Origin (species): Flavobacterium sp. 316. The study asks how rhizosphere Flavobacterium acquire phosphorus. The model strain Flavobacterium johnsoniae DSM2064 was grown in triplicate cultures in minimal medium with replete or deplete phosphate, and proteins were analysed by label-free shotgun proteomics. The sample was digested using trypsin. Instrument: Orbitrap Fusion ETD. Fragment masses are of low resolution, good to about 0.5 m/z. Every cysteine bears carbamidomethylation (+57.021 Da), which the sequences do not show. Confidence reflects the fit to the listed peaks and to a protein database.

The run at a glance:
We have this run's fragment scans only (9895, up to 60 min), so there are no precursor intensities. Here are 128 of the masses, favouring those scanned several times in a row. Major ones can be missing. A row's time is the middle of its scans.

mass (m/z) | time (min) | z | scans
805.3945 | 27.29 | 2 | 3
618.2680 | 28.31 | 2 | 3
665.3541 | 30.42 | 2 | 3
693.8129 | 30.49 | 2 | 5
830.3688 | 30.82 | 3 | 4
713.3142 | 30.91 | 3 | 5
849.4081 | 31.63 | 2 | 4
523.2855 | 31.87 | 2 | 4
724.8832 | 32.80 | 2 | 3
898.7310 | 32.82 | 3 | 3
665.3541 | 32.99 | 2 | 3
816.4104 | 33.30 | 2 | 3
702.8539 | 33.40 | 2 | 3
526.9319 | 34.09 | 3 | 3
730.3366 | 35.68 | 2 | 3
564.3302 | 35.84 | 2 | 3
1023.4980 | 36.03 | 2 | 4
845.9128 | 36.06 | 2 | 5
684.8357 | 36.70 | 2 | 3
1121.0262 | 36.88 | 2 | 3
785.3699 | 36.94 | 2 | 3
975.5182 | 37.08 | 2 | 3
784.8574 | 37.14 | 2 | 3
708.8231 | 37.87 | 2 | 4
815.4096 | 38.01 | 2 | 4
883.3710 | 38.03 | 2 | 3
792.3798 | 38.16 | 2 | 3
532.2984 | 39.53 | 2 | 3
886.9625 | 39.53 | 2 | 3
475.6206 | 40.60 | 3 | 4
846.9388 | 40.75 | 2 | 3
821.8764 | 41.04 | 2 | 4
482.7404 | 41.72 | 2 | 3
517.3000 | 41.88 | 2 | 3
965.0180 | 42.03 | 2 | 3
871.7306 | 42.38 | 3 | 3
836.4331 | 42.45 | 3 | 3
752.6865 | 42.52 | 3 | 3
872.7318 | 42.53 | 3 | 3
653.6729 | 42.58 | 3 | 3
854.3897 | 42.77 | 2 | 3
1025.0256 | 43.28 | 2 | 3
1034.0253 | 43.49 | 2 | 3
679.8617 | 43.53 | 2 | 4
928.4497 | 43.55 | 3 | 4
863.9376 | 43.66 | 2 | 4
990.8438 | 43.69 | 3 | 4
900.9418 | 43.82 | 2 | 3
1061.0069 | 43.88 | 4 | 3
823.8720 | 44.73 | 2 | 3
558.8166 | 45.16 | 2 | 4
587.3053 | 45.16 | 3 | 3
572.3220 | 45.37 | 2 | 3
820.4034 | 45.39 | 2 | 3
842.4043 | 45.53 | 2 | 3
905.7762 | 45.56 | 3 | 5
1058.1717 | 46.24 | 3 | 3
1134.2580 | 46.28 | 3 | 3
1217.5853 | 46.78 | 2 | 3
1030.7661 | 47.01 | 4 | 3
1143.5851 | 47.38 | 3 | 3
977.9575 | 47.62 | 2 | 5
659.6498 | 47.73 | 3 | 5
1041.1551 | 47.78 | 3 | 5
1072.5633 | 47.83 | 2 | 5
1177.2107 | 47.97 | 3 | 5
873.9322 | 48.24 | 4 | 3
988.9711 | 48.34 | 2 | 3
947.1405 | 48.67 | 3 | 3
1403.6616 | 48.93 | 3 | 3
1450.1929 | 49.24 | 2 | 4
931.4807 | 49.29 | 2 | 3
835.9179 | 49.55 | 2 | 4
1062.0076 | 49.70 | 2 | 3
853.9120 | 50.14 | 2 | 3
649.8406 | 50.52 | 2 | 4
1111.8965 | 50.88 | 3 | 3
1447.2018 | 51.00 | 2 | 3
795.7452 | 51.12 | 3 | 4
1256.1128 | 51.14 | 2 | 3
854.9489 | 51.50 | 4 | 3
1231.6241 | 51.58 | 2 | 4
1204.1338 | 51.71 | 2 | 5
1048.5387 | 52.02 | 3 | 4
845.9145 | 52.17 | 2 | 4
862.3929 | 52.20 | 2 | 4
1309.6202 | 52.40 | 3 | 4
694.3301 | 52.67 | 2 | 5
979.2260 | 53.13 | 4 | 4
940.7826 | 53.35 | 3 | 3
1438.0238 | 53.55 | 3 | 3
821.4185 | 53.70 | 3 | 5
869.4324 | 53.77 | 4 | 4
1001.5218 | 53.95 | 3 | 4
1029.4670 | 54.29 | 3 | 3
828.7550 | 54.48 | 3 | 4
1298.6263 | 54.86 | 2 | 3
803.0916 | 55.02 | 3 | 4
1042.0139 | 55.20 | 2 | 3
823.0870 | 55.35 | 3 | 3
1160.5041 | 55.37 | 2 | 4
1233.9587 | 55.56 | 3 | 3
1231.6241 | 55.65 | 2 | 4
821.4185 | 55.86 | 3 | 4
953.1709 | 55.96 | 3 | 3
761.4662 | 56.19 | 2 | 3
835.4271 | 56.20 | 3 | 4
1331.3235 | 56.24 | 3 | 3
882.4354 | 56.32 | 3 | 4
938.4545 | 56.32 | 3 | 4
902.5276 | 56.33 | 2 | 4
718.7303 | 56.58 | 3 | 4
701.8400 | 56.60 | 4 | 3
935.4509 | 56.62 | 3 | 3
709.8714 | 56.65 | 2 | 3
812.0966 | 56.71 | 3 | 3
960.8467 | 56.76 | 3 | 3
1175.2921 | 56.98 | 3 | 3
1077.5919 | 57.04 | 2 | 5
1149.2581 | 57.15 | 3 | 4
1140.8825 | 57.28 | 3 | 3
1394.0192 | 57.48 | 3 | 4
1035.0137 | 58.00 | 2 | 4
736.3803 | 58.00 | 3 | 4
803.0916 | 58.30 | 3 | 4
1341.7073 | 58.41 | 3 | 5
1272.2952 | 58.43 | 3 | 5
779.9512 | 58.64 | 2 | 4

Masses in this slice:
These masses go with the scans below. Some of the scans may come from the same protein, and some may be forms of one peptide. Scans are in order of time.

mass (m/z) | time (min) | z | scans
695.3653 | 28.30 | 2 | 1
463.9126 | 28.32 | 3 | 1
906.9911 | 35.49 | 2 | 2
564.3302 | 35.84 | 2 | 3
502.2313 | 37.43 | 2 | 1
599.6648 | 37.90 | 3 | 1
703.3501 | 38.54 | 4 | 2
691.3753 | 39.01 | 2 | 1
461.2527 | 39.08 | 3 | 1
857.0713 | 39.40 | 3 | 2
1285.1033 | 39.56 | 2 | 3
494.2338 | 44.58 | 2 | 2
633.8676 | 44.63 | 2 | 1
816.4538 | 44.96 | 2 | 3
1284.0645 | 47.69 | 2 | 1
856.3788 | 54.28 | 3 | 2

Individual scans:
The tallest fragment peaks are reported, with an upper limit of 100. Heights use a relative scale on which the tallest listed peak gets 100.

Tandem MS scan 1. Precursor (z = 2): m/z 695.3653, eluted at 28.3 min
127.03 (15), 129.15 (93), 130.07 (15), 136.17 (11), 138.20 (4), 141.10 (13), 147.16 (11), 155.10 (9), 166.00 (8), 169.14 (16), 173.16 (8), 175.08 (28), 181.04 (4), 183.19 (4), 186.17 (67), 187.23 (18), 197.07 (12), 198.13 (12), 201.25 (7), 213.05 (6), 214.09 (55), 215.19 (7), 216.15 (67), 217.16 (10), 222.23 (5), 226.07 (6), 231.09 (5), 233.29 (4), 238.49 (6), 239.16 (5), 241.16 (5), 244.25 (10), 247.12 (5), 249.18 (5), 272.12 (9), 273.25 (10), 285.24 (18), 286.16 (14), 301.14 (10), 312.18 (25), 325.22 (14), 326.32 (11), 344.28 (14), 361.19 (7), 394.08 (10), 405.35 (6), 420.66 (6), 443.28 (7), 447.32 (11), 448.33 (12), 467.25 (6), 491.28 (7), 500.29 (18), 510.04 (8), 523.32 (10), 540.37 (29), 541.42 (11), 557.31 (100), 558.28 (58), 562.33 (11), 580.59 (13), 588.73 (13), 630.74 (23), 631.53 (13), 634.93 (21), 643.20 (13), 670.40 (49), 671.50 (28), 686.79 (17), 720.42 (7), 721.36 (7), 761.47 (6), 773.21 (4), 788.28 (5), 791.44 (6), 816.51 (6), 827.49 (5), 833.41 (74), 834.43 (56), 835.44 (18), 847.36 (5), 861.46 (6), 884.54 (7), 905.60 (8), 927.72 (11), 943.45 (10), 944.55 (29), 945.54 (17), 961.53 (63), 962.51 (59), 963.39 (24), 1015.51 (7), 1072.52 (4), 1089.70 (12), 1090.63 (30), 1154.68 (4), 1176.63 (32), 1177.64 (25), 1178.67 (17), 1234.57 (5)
Best hit: NVSKQYLGPNNR, probability 0.99
Protein: chitinase (NU08_0560, A0A444W5N3, Flavobacterium anhuiense)
Assigned peaks: 175.08 is y1, 500.29 is y4, 670.40 is y6, 833.41 is y7, 961.53 is y8, 1089.70 is y9, 1176.63 is y10, 214.09 is b2, 301.14 is b3, 720.42 is b6, 272.12 is y2-17, 1072.52 is y9-17, 197.07 is b2-17, 540.37 is b5-17, 186.17 is a2, 273.25 is a3, 557.31 is y5 or b5, 136.17 is immonium Y, 541.42 is b5-17 13C, 671.50 is y6 13C, 1177.64 is y10 13C

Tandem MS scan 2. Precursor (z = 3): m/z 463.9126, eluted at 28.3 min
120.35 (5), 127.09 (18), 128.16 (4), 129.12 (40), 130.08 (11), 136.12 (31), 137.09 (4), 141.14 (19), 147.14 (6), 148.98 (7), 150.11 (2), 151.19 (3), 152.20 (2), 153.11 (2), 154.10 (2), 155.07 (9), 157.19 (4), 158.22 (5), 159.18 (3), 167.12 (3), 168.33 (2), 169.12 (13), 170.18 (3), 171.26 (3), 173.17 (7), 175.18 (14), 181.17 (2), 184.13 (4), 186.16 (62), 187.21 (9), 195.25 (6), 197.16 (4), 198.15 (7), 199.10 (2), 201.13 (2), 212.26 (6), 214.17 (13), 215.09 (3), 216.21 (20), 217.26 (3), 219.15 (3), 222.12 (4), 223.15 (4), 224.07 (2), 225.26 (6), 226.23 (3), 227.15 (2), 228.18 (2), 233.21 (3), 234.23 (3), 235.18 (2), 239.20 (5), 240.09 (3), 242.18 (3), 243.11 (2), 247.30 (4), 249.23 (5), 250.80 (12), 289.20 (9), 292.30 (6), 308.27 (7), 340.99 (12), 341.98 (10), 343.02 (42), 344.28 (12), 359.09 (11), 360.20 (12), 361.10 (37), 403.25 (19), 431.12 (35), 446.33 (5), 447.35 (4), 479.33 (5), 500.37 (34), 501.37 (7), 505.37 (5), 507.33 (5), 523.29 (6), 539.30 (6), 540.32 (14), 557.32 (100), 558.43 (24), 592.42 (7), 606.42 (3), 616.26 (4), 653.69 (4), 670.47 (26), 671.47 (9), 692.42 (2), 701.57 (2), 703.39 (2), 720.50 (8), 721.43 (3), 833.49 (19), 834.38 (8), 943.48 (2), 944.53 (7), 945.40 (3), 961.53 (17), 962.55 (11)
The same neutral mass as scan 1, in a different charge state and at about the same time. Recurring here: that scan's b2, b6, y1, y4, y6 and y8.
Best hit: NVSKQYLGPNNR, probability 0.99
Protein: chitinase (NU08_0560, A0A444W5N3, Flavobacterium anhuiense)
Assigned peaks: 175.18 is y1, 289.20 is y2, 403.25 is y3, 500.37 is y4, 250.80 is y4^2, 670.47 is y6, 961.53 is y8, 214.17 is b2, 720.50 is b6, 361.10 is b6^2, 157.19 is y1-18, 197.16 is b2-17, 186.16 is a2, 540.32 is b5-17 or y5-17, 557.32 is y5 or b5, 833.49 is y7 or b7, 136.12 is immonium Y, 501.37 is y4 13C, 671.47 is y6 13C, 721.43 is b6 13C, 962.55 is y8 13C

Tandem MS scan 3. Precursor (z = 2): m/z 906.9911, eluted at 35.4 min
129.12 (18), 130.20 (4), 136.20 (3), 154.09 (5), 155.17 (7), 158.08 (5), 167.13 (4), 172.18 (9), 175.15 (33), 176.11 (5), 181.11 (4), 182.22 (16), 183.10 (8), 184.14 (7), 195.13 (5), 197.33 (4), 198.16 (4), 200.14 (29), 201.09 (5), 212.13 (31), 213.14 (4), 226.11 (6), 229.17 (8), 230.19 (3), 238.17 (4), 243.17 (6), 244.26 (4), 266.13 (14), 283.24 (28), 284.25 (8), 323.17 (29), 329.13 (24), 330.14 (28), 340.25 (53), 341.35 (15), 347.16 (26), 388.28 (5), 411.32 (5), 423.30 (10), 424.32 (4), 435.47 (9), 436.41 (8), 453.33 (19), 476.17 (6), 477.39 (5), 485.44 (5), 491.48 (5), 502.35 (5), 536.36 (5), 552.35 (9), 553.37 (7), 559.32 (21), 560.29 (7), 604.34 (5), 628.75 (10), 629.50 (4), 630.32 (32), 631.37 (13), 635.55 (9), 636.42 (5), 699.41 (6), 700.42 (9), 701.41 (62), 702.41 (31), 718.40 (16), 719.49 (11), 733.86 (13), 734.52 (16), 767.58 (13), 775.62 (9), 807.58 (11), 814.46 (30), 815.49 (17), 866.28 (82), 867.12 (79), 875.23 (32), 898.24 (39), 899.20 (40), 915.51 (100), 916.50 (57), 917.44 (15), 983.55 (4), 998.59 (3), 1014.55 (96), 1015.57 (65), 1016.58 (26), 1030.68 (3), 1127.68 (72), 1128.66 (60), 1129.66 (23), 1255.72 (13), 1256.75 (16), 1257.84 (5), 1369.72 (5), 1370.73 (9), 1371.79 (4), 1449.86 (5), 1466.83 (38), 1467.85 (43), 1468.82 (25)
Best hit: QAM[Oxidation]PNKLVTIAAGNNVR, probability 0.99
Protein: chitinase (NU08_0560, A0A444W5N3, Flavobacterium anhuiense)
Assigned peaks: 175.15 is y1, 388.28 is y3, 502.35 is y4, 559.32 is y5, 630.32 is y6, 701.41 is y7, 814.46 is y8, 915.51 is y9, 1014.55 is y10, 1127.68 is y11, 1255.72 is y12, 1369.72 is y13, 1466.83 is y14, 733.86 is y14^2, 807.58 is y15^2, 200.14 is b2, 347.16 is b3, 158.08 is y1-17, 1449.86 is y14-17, 182.22 is b2-18, 329.13 is b3-18, 330.14 is b3-17, 172.18 is a2, 898.24 is p-18^2, 560.29 is y5 13C, 631.37 is y6 13C, 702.41 is y7 13C, 815.49 is y8 13C, 916.50 is y9 13C, 1015.57 is y10 13C, 1128.66 is y11 13C, 1467.85 is y14 13C

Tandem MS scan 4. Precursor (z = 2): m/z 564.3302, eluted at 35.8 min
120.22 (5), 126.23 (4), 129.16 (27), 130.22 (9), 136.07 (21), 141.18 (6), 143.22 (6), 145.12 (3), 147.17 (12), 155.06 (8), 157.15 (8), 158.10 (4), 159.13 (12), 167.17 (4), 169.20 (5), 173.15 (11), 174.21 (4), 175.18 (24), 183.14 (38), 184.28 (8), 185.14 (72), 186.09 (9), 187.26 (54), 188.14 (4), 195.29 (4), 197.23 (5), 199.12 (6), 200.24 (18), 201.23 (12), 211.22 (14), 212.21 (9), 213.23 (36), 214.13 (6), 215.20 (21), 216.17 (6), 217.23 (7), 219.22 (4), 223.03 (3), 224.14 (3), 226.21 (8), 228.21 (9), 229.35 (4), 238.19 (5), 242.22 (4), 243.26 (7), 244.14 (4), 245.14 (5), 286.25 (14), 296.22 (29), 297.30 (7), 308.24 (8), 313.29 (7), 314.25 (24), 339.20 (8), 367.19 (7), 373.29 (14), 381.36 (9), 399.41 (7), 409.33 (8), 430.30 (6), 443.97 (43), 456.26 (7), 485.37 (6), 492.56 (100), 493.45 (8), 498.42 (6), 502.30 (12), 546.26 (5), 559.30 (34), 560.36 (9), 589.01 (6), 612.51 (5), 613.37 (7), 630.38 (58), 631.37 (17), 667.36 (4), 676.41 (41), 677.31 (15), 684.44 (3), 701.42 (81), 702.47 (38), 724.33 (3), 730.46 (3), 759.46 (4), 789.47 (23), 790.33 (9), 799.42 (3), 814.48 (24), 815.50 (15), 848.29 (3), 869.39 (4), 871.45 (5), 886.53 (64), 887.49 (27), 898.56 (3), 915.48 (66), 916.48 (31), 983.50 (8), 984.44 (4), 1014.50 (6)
Relative to scan 3, this peptide measures about 685.32 Da lighter. The peaks in common include that scan's y1, y4, y5, y6, y7, y8 and y9.
Best hit: LVTIAAGNNVR, probability 0.99
Protein: chitinase (NU08_0560, A0A444W5N3, Flavobacterium anhuiense)
Assigned peaks: 175.18 is y1, 502.30 is y4, 559.30 is y5, 630.38 is y6, 701.42 is y7, 814.48 is y8, 915.48 is y9, 213.23 is b2, 314.25 is b3, 498.42 is b5, 157.15 is y1-18, 485.37 is y4-17, 613.37 is y6-17, 684.44 is y7-17, 898.56 is y9-17, 296.22 is b3-18, 409.33 is b4-18, 185.14 is a2, 286.25 is a3, 399.41 is a4, 560.36 is y5 13C, 631.37 is y6 13C, 702.47 is y7 13C, 815.50 is y8 13C, 916.48 is y9 13C

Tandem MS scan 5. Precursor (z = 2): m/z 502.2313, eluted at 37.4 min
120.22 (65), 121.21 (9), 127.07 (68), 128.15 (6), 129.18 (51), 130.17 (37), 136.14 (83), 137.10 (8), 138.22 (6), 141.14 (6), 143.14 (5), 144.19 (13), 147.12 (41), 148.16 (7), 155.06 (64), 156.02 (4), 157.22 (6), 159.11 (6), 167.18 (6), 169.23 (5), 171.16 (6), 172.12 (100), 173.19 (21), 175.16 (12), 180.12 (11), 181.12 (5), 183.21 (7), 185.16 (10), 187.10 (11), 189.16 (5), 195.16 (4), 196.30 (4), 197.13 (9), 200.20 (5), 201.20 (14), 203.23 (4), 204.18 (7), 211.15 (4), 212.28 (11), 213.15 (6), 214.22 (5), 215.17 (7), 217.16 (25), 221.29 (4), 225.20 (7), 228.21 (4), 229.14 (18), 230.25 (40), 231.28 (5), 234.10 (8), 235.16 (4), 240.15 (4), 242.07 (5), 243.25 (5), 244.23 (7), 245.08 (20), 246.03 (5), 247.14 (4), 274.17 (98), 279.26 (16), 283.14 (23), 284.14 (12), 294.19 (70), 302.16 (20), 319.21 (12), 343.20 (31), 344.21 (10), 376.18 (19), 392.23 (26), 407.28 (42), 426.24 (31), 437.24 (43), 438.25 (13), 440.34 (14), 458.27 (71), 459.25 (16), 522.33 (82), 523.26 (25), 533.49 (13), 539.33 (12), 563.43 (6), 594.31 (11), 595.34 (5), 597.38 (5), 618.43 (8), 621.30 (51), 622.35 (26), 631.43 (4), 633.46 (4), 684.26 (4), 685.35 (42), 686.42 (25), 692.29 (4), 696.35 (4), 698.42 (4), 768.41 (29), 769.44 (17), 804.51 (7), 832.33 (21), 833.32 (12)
Best hit: GNFYDLM[Oxidation]K, probability 0.99
Protein: chitinase (NU08_0560, A0A444W5N3, Flavobacterium anhuiense)
Assigned peaks: 147.12 is y1, 294.19 is y2, 407.28 is y3, 522.33 is y4, 685.35 is y5, 343.20 is y5^2, 832.33 is y6, 172.12 is b2, 319.21 is b3, 597.38 is b5, 129.18 is y1-18, 155.06 is b2-17, 302.16 is b3-17, 692.29 is b6-18, 144.19 is a2, 120.22 is immonium F, 136.14 is immonium Y, 523.26 is y4 13C, 833.32 is y6 13C

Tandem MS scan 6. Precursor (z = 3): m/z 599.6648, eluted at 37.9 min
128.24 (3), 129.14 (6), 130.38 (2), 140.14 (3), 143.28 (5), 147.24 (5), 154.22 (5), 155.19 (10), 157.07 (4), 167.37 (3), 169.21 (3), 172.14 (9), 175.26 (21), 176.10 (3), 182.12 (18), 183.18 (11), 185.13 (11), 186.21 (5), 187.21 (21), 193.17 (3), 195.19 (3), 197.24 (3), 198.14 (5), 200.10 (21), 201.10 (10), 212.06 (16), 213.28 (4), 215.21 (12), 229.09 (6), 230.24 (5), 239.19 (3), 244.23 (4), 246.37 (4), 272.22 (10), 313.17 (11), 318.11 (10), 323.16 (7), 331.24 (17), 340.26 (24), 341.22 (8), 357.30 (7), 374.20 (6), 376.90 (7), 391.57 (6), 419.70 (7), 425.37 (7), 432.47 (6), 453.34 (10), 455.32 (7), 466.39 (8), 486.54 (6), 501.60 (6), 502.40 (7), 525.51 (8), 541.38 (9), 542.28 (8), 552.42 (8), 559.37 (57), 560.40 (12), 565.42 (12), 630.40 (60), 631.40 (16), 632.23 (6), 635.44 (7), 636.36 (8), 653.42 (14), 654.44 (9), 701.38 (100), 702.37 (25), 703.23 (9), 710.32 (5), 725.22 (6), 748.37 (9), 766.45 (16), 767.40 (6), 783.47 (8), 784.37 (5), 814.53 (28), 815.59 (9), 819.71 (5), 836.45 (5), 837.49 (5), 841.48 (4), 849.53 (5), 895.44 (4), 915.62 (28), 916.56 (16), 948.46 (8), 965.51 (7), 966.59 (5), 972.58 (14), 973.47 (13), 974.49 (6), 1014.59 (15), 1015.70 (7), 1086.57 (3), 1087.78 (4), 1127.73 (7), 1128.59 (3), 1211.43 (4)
Against scan 3, the neutral mass is about 16.00 Da lighter. Shared peaks include that scan's y4, y5, y6, y7, y8, y9, y10 and y11. Shifted by that mass: scan 3's b3 to 331.24.
Best hit: QAMPNKLVTIAAGNNVR, probability 0.99
Protein: chitinase (NU08_0560, A0A444W5N3, Flavobacterium anhuiense)
Assigned peaks: 175.26 is y1, 502.40 is y4, 559.37 is y5, 630.40 is y6, 701.38 is y7, 814.53 is y8, 915.62 is y9, 1014.59 is y10, 1127.73 is y11, 200.10 is b2, 331.24 is b3, 783.47 is b7, 541.38 is y5-18, 182.12 is b2-18, 313.17 is b3-18, 653.42 is b6-17, 766.45 is b7-17, 172.14 is a2, 560.40 is y5 13C, 631.40 is y6 13C, 702.37 is y7 13C, 767.40 is b7-17 13C, 784.37 is b7 13C, 815.59 is y8 13C, 916.56 is y9 13C, 1015.70 is y10 13C, 1128.59 is y11 13C

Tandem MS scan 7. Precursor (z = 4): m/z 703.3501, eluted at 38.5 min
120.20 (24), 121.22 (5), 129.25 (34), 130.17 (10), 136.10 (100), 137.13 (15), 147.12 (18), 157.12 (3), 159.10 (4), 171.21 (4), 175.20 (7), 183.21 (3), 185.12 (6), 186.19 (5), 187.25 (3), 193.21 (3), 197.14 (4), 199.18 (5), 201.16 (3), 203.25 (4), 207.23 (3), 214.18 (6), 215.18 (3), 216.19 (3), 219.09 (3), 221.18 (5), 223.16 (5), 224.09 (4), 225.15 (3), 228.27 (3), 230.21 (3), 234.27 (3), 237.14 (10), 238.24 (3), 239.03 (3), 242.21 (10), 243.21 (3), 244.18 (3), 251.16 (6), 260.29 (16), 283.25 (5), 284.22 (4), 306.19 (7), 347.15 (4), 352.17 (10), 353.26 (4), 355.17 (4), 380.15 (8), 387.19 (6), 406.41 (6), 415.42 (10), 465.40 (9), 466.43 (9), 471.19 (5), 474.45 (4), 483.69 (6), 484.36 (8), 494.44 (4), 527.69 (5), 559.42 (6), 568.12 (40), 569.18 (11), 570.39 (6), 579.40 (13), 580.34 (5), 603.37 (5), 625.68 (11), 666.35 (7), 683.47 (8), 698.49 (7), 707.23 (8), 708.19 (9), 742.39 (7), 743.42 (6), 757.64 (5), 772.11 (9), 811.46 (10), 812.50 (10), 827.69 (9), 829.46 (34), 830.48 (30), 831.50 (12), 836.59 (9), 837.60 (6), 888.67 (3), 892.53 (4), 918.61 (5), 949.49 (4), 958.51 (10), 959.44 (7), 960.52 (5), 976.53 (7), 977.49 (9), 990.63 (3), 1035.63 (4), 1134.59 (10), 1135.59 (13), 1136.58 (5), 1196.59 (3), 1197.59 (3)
Best hit: LTHLNYSFYGTTYDPAHPENTKLK, probability 0.99
Protein: chitinase (NU08_0560, A0A444W5N3, Flavobacterium anhuiense)
Assigned peaks: 147.12 is y1, 260.29 is y2, 603.37 is y5, 1134.59 is y10, 568.12 is y10^2, 707.23 is y12^2, 836.59 is y15^2, 352.17 is b3, 465.40 is b4, 579.40 is b5, 742.39 is b6, 976.53 is b8, 1196.59 is b10, 129.25 is y1-18, 242.21 is y2-18, 949.49 is y8-17, 197.14 is b2-18, 958.51 is b8-18, 415.42 is b7^2 or y7^2, 811.46 is b7-18 or y7-18, 812.50 is y7-17 or b7-17, 829.46 is y7 or b7, 120.20 is immonium F, 136.10 is immonium Y, 580.34 is b5 13C, 1197.59 is b10 13C

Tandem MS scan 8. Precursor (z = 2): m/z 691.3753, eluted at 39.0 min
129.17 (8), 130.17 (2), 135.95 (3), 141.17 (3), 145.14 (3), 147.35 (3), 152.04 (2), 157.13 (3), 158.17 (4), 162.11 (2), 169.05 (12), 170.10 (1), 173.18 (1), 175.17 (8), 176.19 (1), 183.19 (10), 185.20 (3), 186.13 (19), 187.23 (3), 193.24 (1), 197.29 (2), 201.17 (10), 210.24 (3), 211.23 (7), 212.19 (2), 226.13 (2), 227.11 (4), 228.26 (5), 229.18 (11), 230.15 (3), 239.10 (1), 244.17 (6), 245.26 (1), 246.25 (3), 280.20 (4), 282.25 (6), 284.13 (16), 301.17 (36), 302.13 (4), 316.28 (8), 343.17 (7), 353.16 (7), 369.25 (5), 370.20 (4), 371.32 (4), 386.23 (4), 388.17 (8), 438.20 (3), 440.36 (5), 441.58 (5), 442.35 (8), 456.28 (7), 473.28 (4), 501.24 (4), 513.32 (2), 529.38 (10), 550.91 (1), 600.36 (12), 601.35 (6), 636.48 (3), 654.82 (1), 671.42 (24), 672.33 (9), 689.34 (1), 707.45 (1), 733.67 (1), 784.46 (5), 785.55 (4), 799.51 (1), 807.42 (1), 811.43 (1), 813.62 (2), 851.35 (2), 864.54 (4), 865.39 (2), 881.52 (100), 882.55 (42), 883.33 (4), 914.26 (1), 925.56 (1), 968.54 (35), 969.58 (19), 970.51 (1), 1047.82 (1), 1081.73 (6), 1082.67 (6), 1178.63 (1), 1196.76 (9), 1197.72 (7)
Best hit: GQDLSPIAASPVAR, probability 0.99
Protein: chitinase (NU08_0560, A0A444W5N3, Flavobacterium anhuiense)
Assigned peaks: 175.17 is y1, 246.25 is y2, 442.35 is y4, 529.38 is y5, 600.36 is y6, 671.42 is y7, 784.46 is y8, 881.52 is y9, 968.54 is y10, 1081.73 is y11, 1196.76 is y12, 186.13 is b2, 301.17 is b3, 501.24 is b5, 157.13 is y1-18, 228.26 is y2-18, 229.18 is y2-17, 864.54 is y9-17, 169.05 is b2-17, 284.13 is b3-17, 386.23 is a4, 473.28 is a5, 601.35 is y6 13C, 672.33 is y7 13C, 865.39 is y9-17 13C, 882.55 is y9 13C, 969.58 is y10 13C, 1197.72 is y12 13C

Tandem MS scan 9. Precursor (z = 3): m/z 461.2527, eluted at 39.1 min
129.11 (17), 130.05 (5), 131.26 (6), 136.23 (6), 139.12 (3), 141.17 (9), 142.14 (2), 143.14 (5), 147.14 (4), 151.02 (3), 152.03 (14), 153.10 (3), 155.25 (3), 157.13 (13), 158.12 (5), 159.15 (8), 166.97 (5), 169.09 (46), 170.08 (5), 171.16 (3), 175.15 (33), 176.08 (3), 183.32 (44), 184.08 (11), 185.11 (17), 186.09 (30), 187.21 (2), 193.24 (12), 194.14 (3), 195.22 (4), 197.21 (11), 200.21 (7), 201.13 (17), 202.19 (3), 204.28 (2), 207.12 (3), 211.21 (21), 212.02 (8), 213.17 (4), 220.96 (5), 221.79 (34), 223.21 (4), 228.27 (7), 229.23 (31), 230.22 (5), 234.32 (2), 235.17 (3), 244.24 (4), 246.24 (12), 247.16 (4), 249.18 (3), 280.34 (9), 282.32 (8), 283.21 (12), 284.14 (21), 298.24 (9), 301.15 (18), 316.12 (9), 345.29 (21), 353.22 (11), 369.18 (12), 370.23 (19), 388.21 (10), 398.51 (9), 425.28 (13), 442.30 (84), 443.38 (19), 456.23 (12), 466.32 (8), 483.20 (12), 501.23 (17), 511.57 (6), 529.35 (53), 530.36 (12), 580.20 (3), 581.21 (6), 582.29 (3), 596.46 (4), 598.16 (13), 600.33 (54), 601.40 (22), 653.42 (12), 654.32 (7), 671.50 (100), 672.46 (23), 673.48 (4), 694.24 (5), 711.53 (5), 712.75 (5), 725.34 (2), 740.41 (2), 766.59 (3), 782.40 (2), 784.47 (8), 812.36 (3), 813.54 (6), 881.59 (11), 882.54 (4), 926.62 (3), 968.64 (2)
The same neutral mass as scan 8, in a different charge state and at about the same time. Shared peaks include scan 8's y2, y4, y5, y6, y7, y8, y9 and y10.
Best hit: GQDLSPIAASPVAR, probability 0.99
Protein: chitinase (NU08_0560, A0A444W5N3, Flavobacterium anhuiense)
Assigned peaks: 175.15 is y1, 246.24 is y2, 345.29 is y3, 442.30 is y4, 221.79 is y4^2, 529.35 is y5, 600.33 is y6, 671.50 is y7, 784.47 is y8, 881.59 is y9, 968.64 is y10, 186.09 is b2, 301.15 is b3, 501.23 is b5, 711.53 is b7, 782.40 is b8, 157.13 is y1-18, 425.28 is y4-17, 653.42 is y7-18, 169.09 is b2-17, 283.21 is b3-18, 284.14 is b3-17, 483.20 is b5-18, 443.38 is y4 13C, 530.36 is y5 13C, 601.40 is y6 13C, 654.32 is y7-18 13C, 672.46 is y7 13C, 882.54 is y9 13C

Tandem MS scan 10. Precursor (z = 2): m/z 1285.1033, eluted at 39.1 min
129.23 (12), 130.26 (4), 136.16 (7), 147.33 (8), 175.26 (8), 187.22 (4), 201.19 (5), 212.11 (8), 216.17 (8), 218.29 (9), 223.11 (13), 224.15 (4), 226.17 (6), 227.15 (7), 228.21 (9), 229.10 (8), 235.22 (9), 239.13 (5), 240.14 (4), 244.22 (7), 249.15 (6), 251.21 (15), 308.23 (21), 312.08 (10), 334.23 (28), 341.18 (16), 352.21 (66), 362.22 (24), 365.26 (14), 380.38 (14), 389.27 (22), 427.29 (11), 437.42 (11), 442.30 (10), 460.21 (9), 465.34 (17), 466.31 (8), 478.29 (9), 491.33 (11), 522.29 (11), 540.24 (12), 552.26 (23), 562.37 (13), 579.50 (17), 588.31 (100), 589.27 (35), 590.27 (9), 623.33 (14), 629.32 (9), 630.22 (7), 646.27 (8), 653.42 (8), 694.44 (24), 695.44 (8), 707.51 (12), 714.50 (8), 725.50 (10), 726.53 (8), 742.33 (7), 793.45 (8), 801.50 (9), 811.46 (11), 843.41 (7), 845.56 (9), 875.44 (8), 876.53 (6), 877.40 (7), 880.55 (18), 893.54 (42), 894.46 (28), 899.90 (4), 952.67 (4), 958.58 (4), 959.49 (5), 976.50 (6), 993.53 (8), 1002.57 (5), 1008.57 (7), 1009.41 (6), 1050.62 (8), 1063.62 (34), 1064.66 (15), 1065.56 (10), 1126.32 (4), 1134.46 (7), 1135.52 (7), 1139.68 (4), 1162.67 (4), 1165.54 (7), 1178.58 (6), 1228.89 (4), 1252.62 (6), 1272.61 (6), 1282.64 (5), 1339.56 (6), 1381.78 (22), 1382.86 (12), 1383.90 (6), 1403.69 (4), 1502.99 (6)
Compared with scan 7, this peptide measures about 241.18 Da lighter. Shared peaks include scan 7's b3, b4, b5, b6 and b8. Shifted by that mass: scan 7's y5 to 362.22 (y3 here), y10 to 893.54 (y8 here).
Best hit: LTHLNYSFYGTTYDPAHPENTK, probability 0.99
Protein: chitinase (NU08_0560, A0A444W5N3, Flavobacterium anhuiense)
Assigned peaks: 362.22 is y3, 491.33 is y4, 588.31 is y5, 893.54 is y8, 1008.57 is y9, 1272.61 is y11, 352.21 is b3, 465.34 is b4, 579.50 is b5, 742.33 is b6, 976.50 is b8, 1139.68 is b9, 129.23 is y1-18, 875.44 is y8-18, 334.23 is b3-18, 562.37 is b5-17, 811.46 is b7-18, 958.58 is b8-18, 959.49 is b8-17, 1178.58 is b10-18, 187.22 is a2, 437.42 is a4, 714.50 is a6, 801.50 is a7, 725.50 is y6 or b6-17, 136.16 is immonium Y, 589.27 is y5 13C, 894.46 is y8 13C

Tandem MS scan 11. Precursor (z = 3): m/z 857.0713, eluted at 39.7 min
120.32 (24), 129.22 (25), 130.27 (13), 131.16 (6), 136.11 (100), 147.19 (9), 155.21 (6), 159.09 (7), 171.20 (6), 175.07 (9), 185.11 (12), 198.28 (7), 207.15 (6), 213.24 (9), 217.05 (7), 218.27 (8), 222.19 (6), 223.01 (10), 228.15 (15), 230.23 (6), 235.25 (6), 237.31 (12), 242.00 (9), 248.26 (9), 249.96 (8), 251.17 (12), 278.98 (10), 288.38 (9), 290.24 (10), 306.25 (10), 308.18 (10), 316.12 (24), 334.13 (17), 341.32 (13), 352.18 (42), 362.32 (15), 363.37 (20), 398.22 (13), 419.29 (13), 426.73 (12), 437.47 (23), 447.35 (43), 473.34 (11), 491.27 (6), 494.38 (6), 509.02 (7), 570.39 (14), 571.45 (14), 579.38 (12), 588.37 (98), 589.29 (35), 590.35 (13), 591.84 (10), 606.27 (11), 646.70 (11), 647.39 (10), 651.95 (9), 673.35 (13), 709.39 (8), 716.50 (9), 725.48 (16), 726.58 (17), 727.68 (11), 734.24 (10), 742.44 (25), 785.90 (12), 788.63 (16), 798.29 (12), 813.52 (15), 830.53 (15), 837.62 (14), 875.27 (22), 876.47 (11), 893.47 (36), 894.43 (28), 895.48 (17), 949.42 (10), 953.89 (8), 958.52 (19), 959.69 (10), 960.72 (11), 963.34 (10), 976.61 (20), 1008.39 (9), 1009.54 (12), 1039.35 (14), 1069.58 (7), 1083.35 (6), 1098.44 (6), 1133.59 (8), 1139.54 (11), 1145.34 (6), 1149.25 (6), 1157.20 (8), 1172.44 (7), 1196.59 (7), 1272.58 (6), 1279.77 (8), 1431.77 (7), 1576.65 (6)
The same neutral mass as scan 10, at another charge. Shared peaks include that scan's b8, b9, y3, y4, y5, y8, y9 and y11.
Best hit: LTHLNYSFYGTTYDPAHPENTK, probability 0.99
Protein: chitinase (NU08_0560, A0A444W5N3, Flavobacterium anhuiense)
Assigned peaks: 147.19 is y1, 248.26 is y2, 362.32 is y3, 491.27 is y4, 588.37 is y5, 725.48 is y6, 893.47 is y8, 1008.39 is y9, 1272.58 is y11, 785.90 is y20^3, 352.18 is b3, 579.38 is b5, 290.24 is b5^2, 742.44 is b6, 976.61 is b8, 1139.54 is b9, 1196.59 is b10, 129.22 is y1-18, 230.23 is y2-18, 473.34 is y4-18, 1576.65 is y14-17, 958.52 is b8-18, 1279.77 is b11-18, 447.35 is y8^2 or b4-18, 570.39 is b9^2 or y5-18, 120.32 is immonium F, 136.11 is immonium Y, 589.29 is y5 13C, 959.69 is b8-18 13C

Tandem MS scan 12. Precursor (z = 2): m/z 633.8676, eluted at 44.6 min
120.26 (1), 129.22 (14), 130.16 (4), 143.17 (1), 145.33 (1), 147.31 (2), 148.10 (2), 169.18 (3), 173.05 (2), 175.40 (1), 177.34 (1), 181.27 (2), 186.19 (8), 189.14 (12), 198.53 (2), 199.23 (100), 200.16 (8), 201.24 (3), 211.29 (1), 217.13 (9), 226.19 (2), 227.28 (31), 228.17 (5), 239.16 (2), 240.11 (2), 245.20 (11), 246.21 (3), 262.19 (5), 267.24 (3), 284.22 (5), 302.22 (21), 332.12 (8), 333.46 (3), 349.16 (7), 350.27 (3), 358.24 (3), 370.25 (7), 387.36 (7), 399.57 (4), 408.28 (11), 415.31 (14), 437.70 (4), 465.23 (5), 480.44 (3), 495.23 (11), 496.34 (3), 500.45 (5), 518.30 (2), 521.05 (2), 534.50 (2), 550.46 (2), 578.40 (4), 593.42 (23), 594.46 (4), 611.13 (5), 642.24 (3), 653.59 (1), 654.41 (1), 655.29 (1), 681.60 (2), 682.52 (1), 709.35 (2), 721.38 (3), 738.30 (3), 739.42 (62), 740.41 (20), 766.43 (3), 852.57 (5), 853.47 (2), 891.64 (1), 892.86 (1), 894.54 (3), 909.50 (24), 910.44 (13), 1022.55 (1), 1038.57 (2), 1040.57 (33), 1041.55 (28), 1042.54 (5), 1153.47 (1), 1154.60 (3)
Best hit: LIMGLPFYGKK, probability 0.99
Protein: chitinase (NU08_0560, A0A444W5N3, Flavobacterium anhuiense)
Assigned peaks: 147.31 is y1, 332.12 is y3, 495.23 is y4, 642.24 is y5, 739.42 is y6, 370.25 is y6^2, 852.57 is y7, 909.50 is y8, 1040.57 is y9, 227.28 is b2, 358.24 is b3, 415.31 is b4, 129.22 is y1-18, 721.38 is y6-18, 199.23 is a2, 387.36 is a4, 496.34 is y4 13C, 740.41 is y6 13C, 853.47 is y7 13C, 910.44 is y8 13C

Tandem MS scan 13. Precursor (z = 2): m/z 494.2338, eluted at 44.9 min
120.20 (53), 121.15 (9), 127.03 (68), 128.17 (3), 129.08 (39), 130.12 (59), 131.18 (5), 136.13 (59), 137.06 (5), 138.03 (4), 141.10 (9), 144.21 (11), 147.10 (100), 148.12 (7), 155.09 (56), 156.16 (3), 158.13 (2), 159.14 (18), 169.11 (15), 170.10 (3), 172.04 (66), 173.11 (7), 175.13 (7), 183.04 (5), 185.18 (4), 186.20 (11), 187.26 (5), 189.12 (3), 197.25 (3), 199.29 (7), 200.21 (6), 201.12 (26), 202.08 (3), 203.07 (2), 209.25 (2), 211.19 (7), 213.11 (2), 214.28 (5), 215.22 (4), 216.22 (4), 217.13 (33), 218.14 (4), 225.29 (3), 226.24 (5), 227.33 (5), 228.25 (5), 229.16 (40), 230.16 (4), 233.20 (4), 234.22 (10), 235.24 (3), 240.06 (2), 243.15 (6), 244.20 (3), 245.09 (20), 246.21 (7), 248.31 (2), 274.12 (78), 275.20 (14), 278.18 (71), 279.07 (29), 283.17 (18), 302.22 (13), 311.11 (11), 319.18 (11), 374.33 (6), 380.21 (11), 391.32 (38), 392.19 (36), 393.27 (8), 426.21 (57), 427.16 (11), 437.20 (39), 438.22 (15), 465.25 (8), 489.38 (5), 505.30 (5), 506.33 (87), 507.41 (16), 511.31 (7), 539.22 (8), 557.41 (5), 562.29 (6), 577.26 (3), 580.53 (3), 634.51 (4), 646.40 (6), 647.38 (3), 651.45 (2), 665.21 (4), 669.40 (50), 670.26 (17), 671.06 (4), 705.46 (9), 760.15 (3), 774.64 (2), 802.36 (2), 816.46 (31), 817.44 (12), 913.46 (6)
Relative to scan 5, this peptide measures about 16.00 Da lighter. Shared peaks include scan 5's b2, b3 and y1. Moved by the same mass: scan 5's y2 to 278.18, y3 to 391.32, y4 to 506.33, y5 to 669.40, y6 to 816.46.
Best hit: GNFYDLMK, probability 0.99
Protein: chitinase (NU08_0560, A0A444W5N3, Flavobacterium anhuiense)
Assigned peaks: 147.10 is y1, 278.18 is y2, 391.32 is y3, 506.33 is y4, 669.40 is y5, 816.46 is y6, 172.04 is b2, 319.18 is b3, 129.08 is y1-18, 651.45 is y5-18, 913.46 is y7-17, 155.09 is b2-17, 302.22 is b3-17, 465.25 is b4-17, 144.21 is a2, 120.20 is immonium F, 136.13 is immonium Y, 507.41 is y4 13C, 670.26 is y5 13C, 817.44 is y6 13C

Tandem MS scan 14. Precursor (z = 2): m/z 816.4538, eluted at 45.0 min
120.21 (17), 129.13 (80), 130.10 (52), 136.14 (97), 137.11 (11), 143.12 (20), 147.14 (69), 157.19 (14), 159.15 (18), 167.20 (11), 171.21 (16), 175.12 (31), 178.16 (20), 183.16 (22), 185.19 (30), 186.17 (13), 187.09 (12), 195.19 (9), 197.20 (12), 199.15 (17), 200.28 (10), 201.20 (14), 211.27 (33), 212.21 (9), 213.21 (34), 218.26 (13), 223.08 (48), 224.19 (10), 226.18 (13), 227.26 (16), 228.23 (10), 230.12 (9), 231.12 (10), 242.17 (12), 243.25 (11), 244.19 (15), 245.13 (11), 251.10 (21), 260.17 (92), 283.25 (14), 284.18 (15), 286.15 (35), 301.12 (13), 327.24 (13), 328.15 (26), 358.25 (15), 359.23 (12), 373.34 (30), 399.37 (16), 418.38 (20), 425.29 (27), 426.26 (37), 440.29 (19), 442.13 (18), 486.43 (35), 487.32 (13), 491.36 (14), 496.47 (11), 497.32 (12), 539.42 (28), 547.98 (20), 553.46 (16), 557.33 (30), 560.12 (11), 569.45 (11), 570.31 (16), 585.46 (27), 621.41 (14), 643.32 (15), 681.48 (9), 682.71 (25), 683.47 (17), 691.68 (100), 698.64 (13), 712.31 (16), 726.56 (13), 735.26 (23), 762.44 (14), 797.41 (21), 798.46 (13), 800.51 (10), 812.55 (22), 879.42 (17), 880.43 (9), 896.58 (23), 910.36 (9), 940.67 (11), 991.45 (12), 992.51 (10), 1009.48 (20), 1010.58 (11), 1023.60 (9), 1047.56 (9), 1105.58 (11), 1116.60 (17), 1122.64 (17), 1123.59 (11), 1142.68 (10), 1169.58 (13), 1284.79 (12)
Best hit: YSPDDNKNLVLLLK, probability 0.99
Protein: chitinase (NU08_0560, A0A444W5N3, Flavobacterium anhuiense)
Assigned peaks: 147.14 is y1, 260.17 is y2, 373.34 is y3, 486.43 is y4, 585.46 is y5, 698.64 is y6, 812.55 is y7, 940.67 is y8, 1284.79 is y11, 691.68 is y12^2, 251.10 is b2, 1047.56 is b9, 129.13 is y1-18, 242.17 is y2-18, 681.48 is y6-17, 223.08 is a2, 487.32 is y4 13C

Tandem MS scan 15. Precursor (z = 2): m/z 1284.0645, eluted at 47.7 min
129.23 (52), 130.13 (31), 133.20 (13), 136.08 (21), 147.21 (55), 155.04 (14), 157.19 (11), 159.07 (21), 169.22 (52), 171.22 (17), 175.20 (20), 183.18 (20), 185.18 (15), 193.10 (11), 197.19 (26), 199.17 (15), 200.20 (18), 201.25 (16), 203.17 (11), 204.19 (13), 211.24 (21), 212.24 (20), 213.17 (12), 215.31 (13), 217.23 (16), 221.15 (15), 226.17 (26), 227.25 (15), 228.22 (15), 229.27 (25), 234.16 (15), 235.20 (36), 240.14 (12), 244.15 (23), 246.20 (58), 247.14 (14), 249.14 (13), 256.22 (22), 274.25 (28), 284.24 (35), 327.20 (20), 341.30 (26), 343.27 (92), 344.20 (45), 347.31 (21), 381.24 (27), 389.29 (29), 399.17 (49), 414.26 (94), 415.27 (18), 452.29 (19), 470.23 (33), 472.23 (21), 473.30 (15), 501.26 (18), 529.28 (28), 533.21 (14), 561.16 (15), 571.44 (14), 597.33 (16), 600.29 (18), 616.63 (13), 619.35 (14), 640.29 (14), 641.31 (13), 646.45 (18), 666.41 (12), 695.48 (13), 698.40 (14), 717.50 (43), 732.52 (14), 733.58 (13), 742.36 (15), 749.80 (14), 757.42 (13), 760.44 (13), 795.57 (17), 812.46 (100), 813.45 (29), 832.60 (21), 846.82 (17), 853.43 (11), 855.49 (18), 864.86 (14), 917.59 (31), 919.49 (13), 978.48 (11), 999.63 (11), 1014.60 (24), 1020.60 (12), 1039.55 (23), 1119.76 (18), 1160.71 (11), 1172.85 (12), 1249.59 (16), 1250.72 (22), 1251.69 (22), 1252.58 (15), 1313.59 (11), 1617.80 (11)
Best hit: CLDTYADFEHM[Oxidation]EGGIPWDAPVK, probability 0.99
Protein: chitinase (NU08_0560, A0A444W5N3, Flavobacterium anhuiense)
Assigned peaks: 147.21 is y1, 343.27 is y3, 414.26 is y4, 529.28 is y5, 812.46 is y7, 1039.55 is y10, 274.25 is b2, 389.29 is b3, 129.23 is y1-18, 228.22 is y2-18, 698.40 is y6-17, 256.22 is b2-18, 472.23 is b4-18, 246.20 is y2 or a2, 136.08 is immonium Y, 159.07 is immonium W, 415.27 is y4 13C, 813.45 is y7 13C

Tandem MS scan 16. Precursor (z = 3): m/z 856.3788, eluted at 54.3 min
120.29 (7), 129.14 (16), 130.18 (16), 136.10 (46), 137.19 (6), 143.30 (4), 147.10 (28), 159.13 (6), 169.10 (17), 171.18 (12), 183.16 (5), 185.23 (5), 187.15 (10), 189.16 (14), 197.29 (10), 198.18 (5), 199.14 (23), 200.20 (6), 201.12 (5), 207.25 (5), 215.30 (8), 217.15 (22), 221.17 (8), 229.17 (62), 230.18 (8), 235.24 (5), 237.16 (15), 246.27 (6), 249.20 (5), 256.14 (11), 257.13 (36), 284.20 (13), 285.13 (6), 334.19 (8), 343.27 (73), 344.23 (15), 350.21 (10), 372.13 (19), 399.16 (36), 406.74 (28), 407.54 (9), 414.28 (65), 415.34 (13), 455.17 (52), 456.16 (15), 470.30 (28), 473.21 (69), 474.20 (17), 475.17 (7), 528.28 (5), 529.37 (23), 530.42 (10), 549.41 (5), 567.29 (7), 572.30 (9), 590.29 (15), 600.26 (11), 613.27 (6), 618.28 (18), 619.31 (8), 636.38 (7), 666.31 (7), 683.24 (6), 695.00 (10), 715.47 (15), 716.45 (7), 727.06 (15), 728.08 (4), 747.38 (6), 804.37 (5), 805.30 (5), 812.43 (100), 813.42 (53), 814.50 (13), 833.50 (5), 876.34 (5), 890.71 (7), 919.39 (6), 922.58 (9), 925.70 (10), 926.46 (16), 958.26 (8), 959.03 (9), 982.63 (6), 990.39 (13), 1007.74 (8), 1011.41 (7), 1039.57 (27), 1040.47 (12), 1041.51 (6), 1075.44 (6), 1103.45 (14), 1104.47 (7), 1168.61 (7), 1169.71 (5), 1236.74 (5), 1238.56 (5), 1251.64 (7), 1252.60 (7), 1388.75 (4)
Same neutral mass as scan 15, in a different charge state, but 7 min later. Recurring here: that scan's y1, y3, y4, y5, y7 and y10.
Best hit: CLDTYADFEHM[Oxidation]EGGIPWDAPVK, probability 0.99
Protein: chitinase (NU08_0560, A0A444W5N3, Flavobacterium anhuiense)
Assigned peaks: 147.10 is y1, 246.27 is y2, 343.27 is y3, 414.28 is y4, 529.37 is y5, 715.47 is y6, 812.43 is y7, 406.74 is y7^2, 982.63 is y9, 1039.57 is y10, 1168.61 is y11, 727.06 is y13^2, 922.58 is y16^2, 958.26 is y17^2, 1252.60 is b10, 129.14 is y1-18, 130.18 is y1-17, 229.17 is y2-17, 256.14 is b2-18, 136.10 is immonium Y, 159.13 is immonium W, 415.34 is y4 13C, 530.42 is y5 13C, 716.45 is y6 13C, 813.42 is y7 13C, 1040.47 is y10 13C, 1169.71 is y11 13C

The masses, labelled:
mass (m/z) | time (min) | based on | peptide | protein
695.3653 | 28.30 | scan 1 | NVSKQYLGPNNR | chitinase (A0A444W5N3)
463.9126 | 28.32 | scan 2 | NVSKQYLGPNNR | chitinase (A0A444W5N3)
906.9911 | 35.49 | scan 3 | QAM[Oxidation]PNKLVTIAAGNNVR | chitinase (A0A444W5N3)
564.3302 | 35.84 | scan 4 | LVTIAAGNNVR | chitinase (A0A444W5N3)
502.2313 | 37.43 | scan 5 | GNFYDLM[Oxidation]K | chitinase (A0A444W5N3)
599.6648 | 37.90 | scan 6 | QAMPNKLVTIAAGNNVR | chitinase (A0A444W5N3)
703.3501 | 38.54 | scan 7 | LTHLNYSFYGTTYDPAHPENTKLK | chitinase (A0A444W5N3)
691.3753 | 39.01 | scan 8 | GQDLSPIAASPVAR | chitinase (A0A444W5N3)
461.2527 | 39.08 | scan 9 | GQDLSPIAASPVAR | chitinase (A0A444W5N3)
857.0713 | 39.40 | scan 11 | LTHLNYSFYGTTYDPAHPENTK | chitinase (A0A444W5N3)
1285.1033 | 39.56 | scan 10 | LTHLNYSFYGTTYDPAHPENTK | chitinase (A0A444W5N3)
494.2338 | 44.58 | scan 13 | GNFYDLMK | chitinase (A0A444W5N3)
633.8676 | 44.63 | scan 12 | LIMGLPFYGKK | chitinase (A0A444W5N3)
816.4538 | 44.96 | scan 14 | YSPDDNKNLVLLLK | chitinase (A0A444W5N3)
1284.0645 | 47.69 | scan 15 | CLDTYADFEHM[Oxidation]EGGIPWDAPVK | chitinase (A0A444W5N3)
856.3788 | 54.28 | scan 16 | CLDTYADFEHM[Oxidation]EGGIPWDAPVK | chitinase (A0A444W5N3)

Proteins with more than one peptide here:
- Scans 1, 2, 3, 4, 5, 6, 7, 8, 9, 10, 11, 12, 13, 14, 15 and 16: 10 peptides of chitinase (NU08_0560, A0A444W5N3, Flavobacterium anhuiense). These scans cover residues 51-104, 124-137, 185-198, 202-230 and 304-314 of its 1578 residues.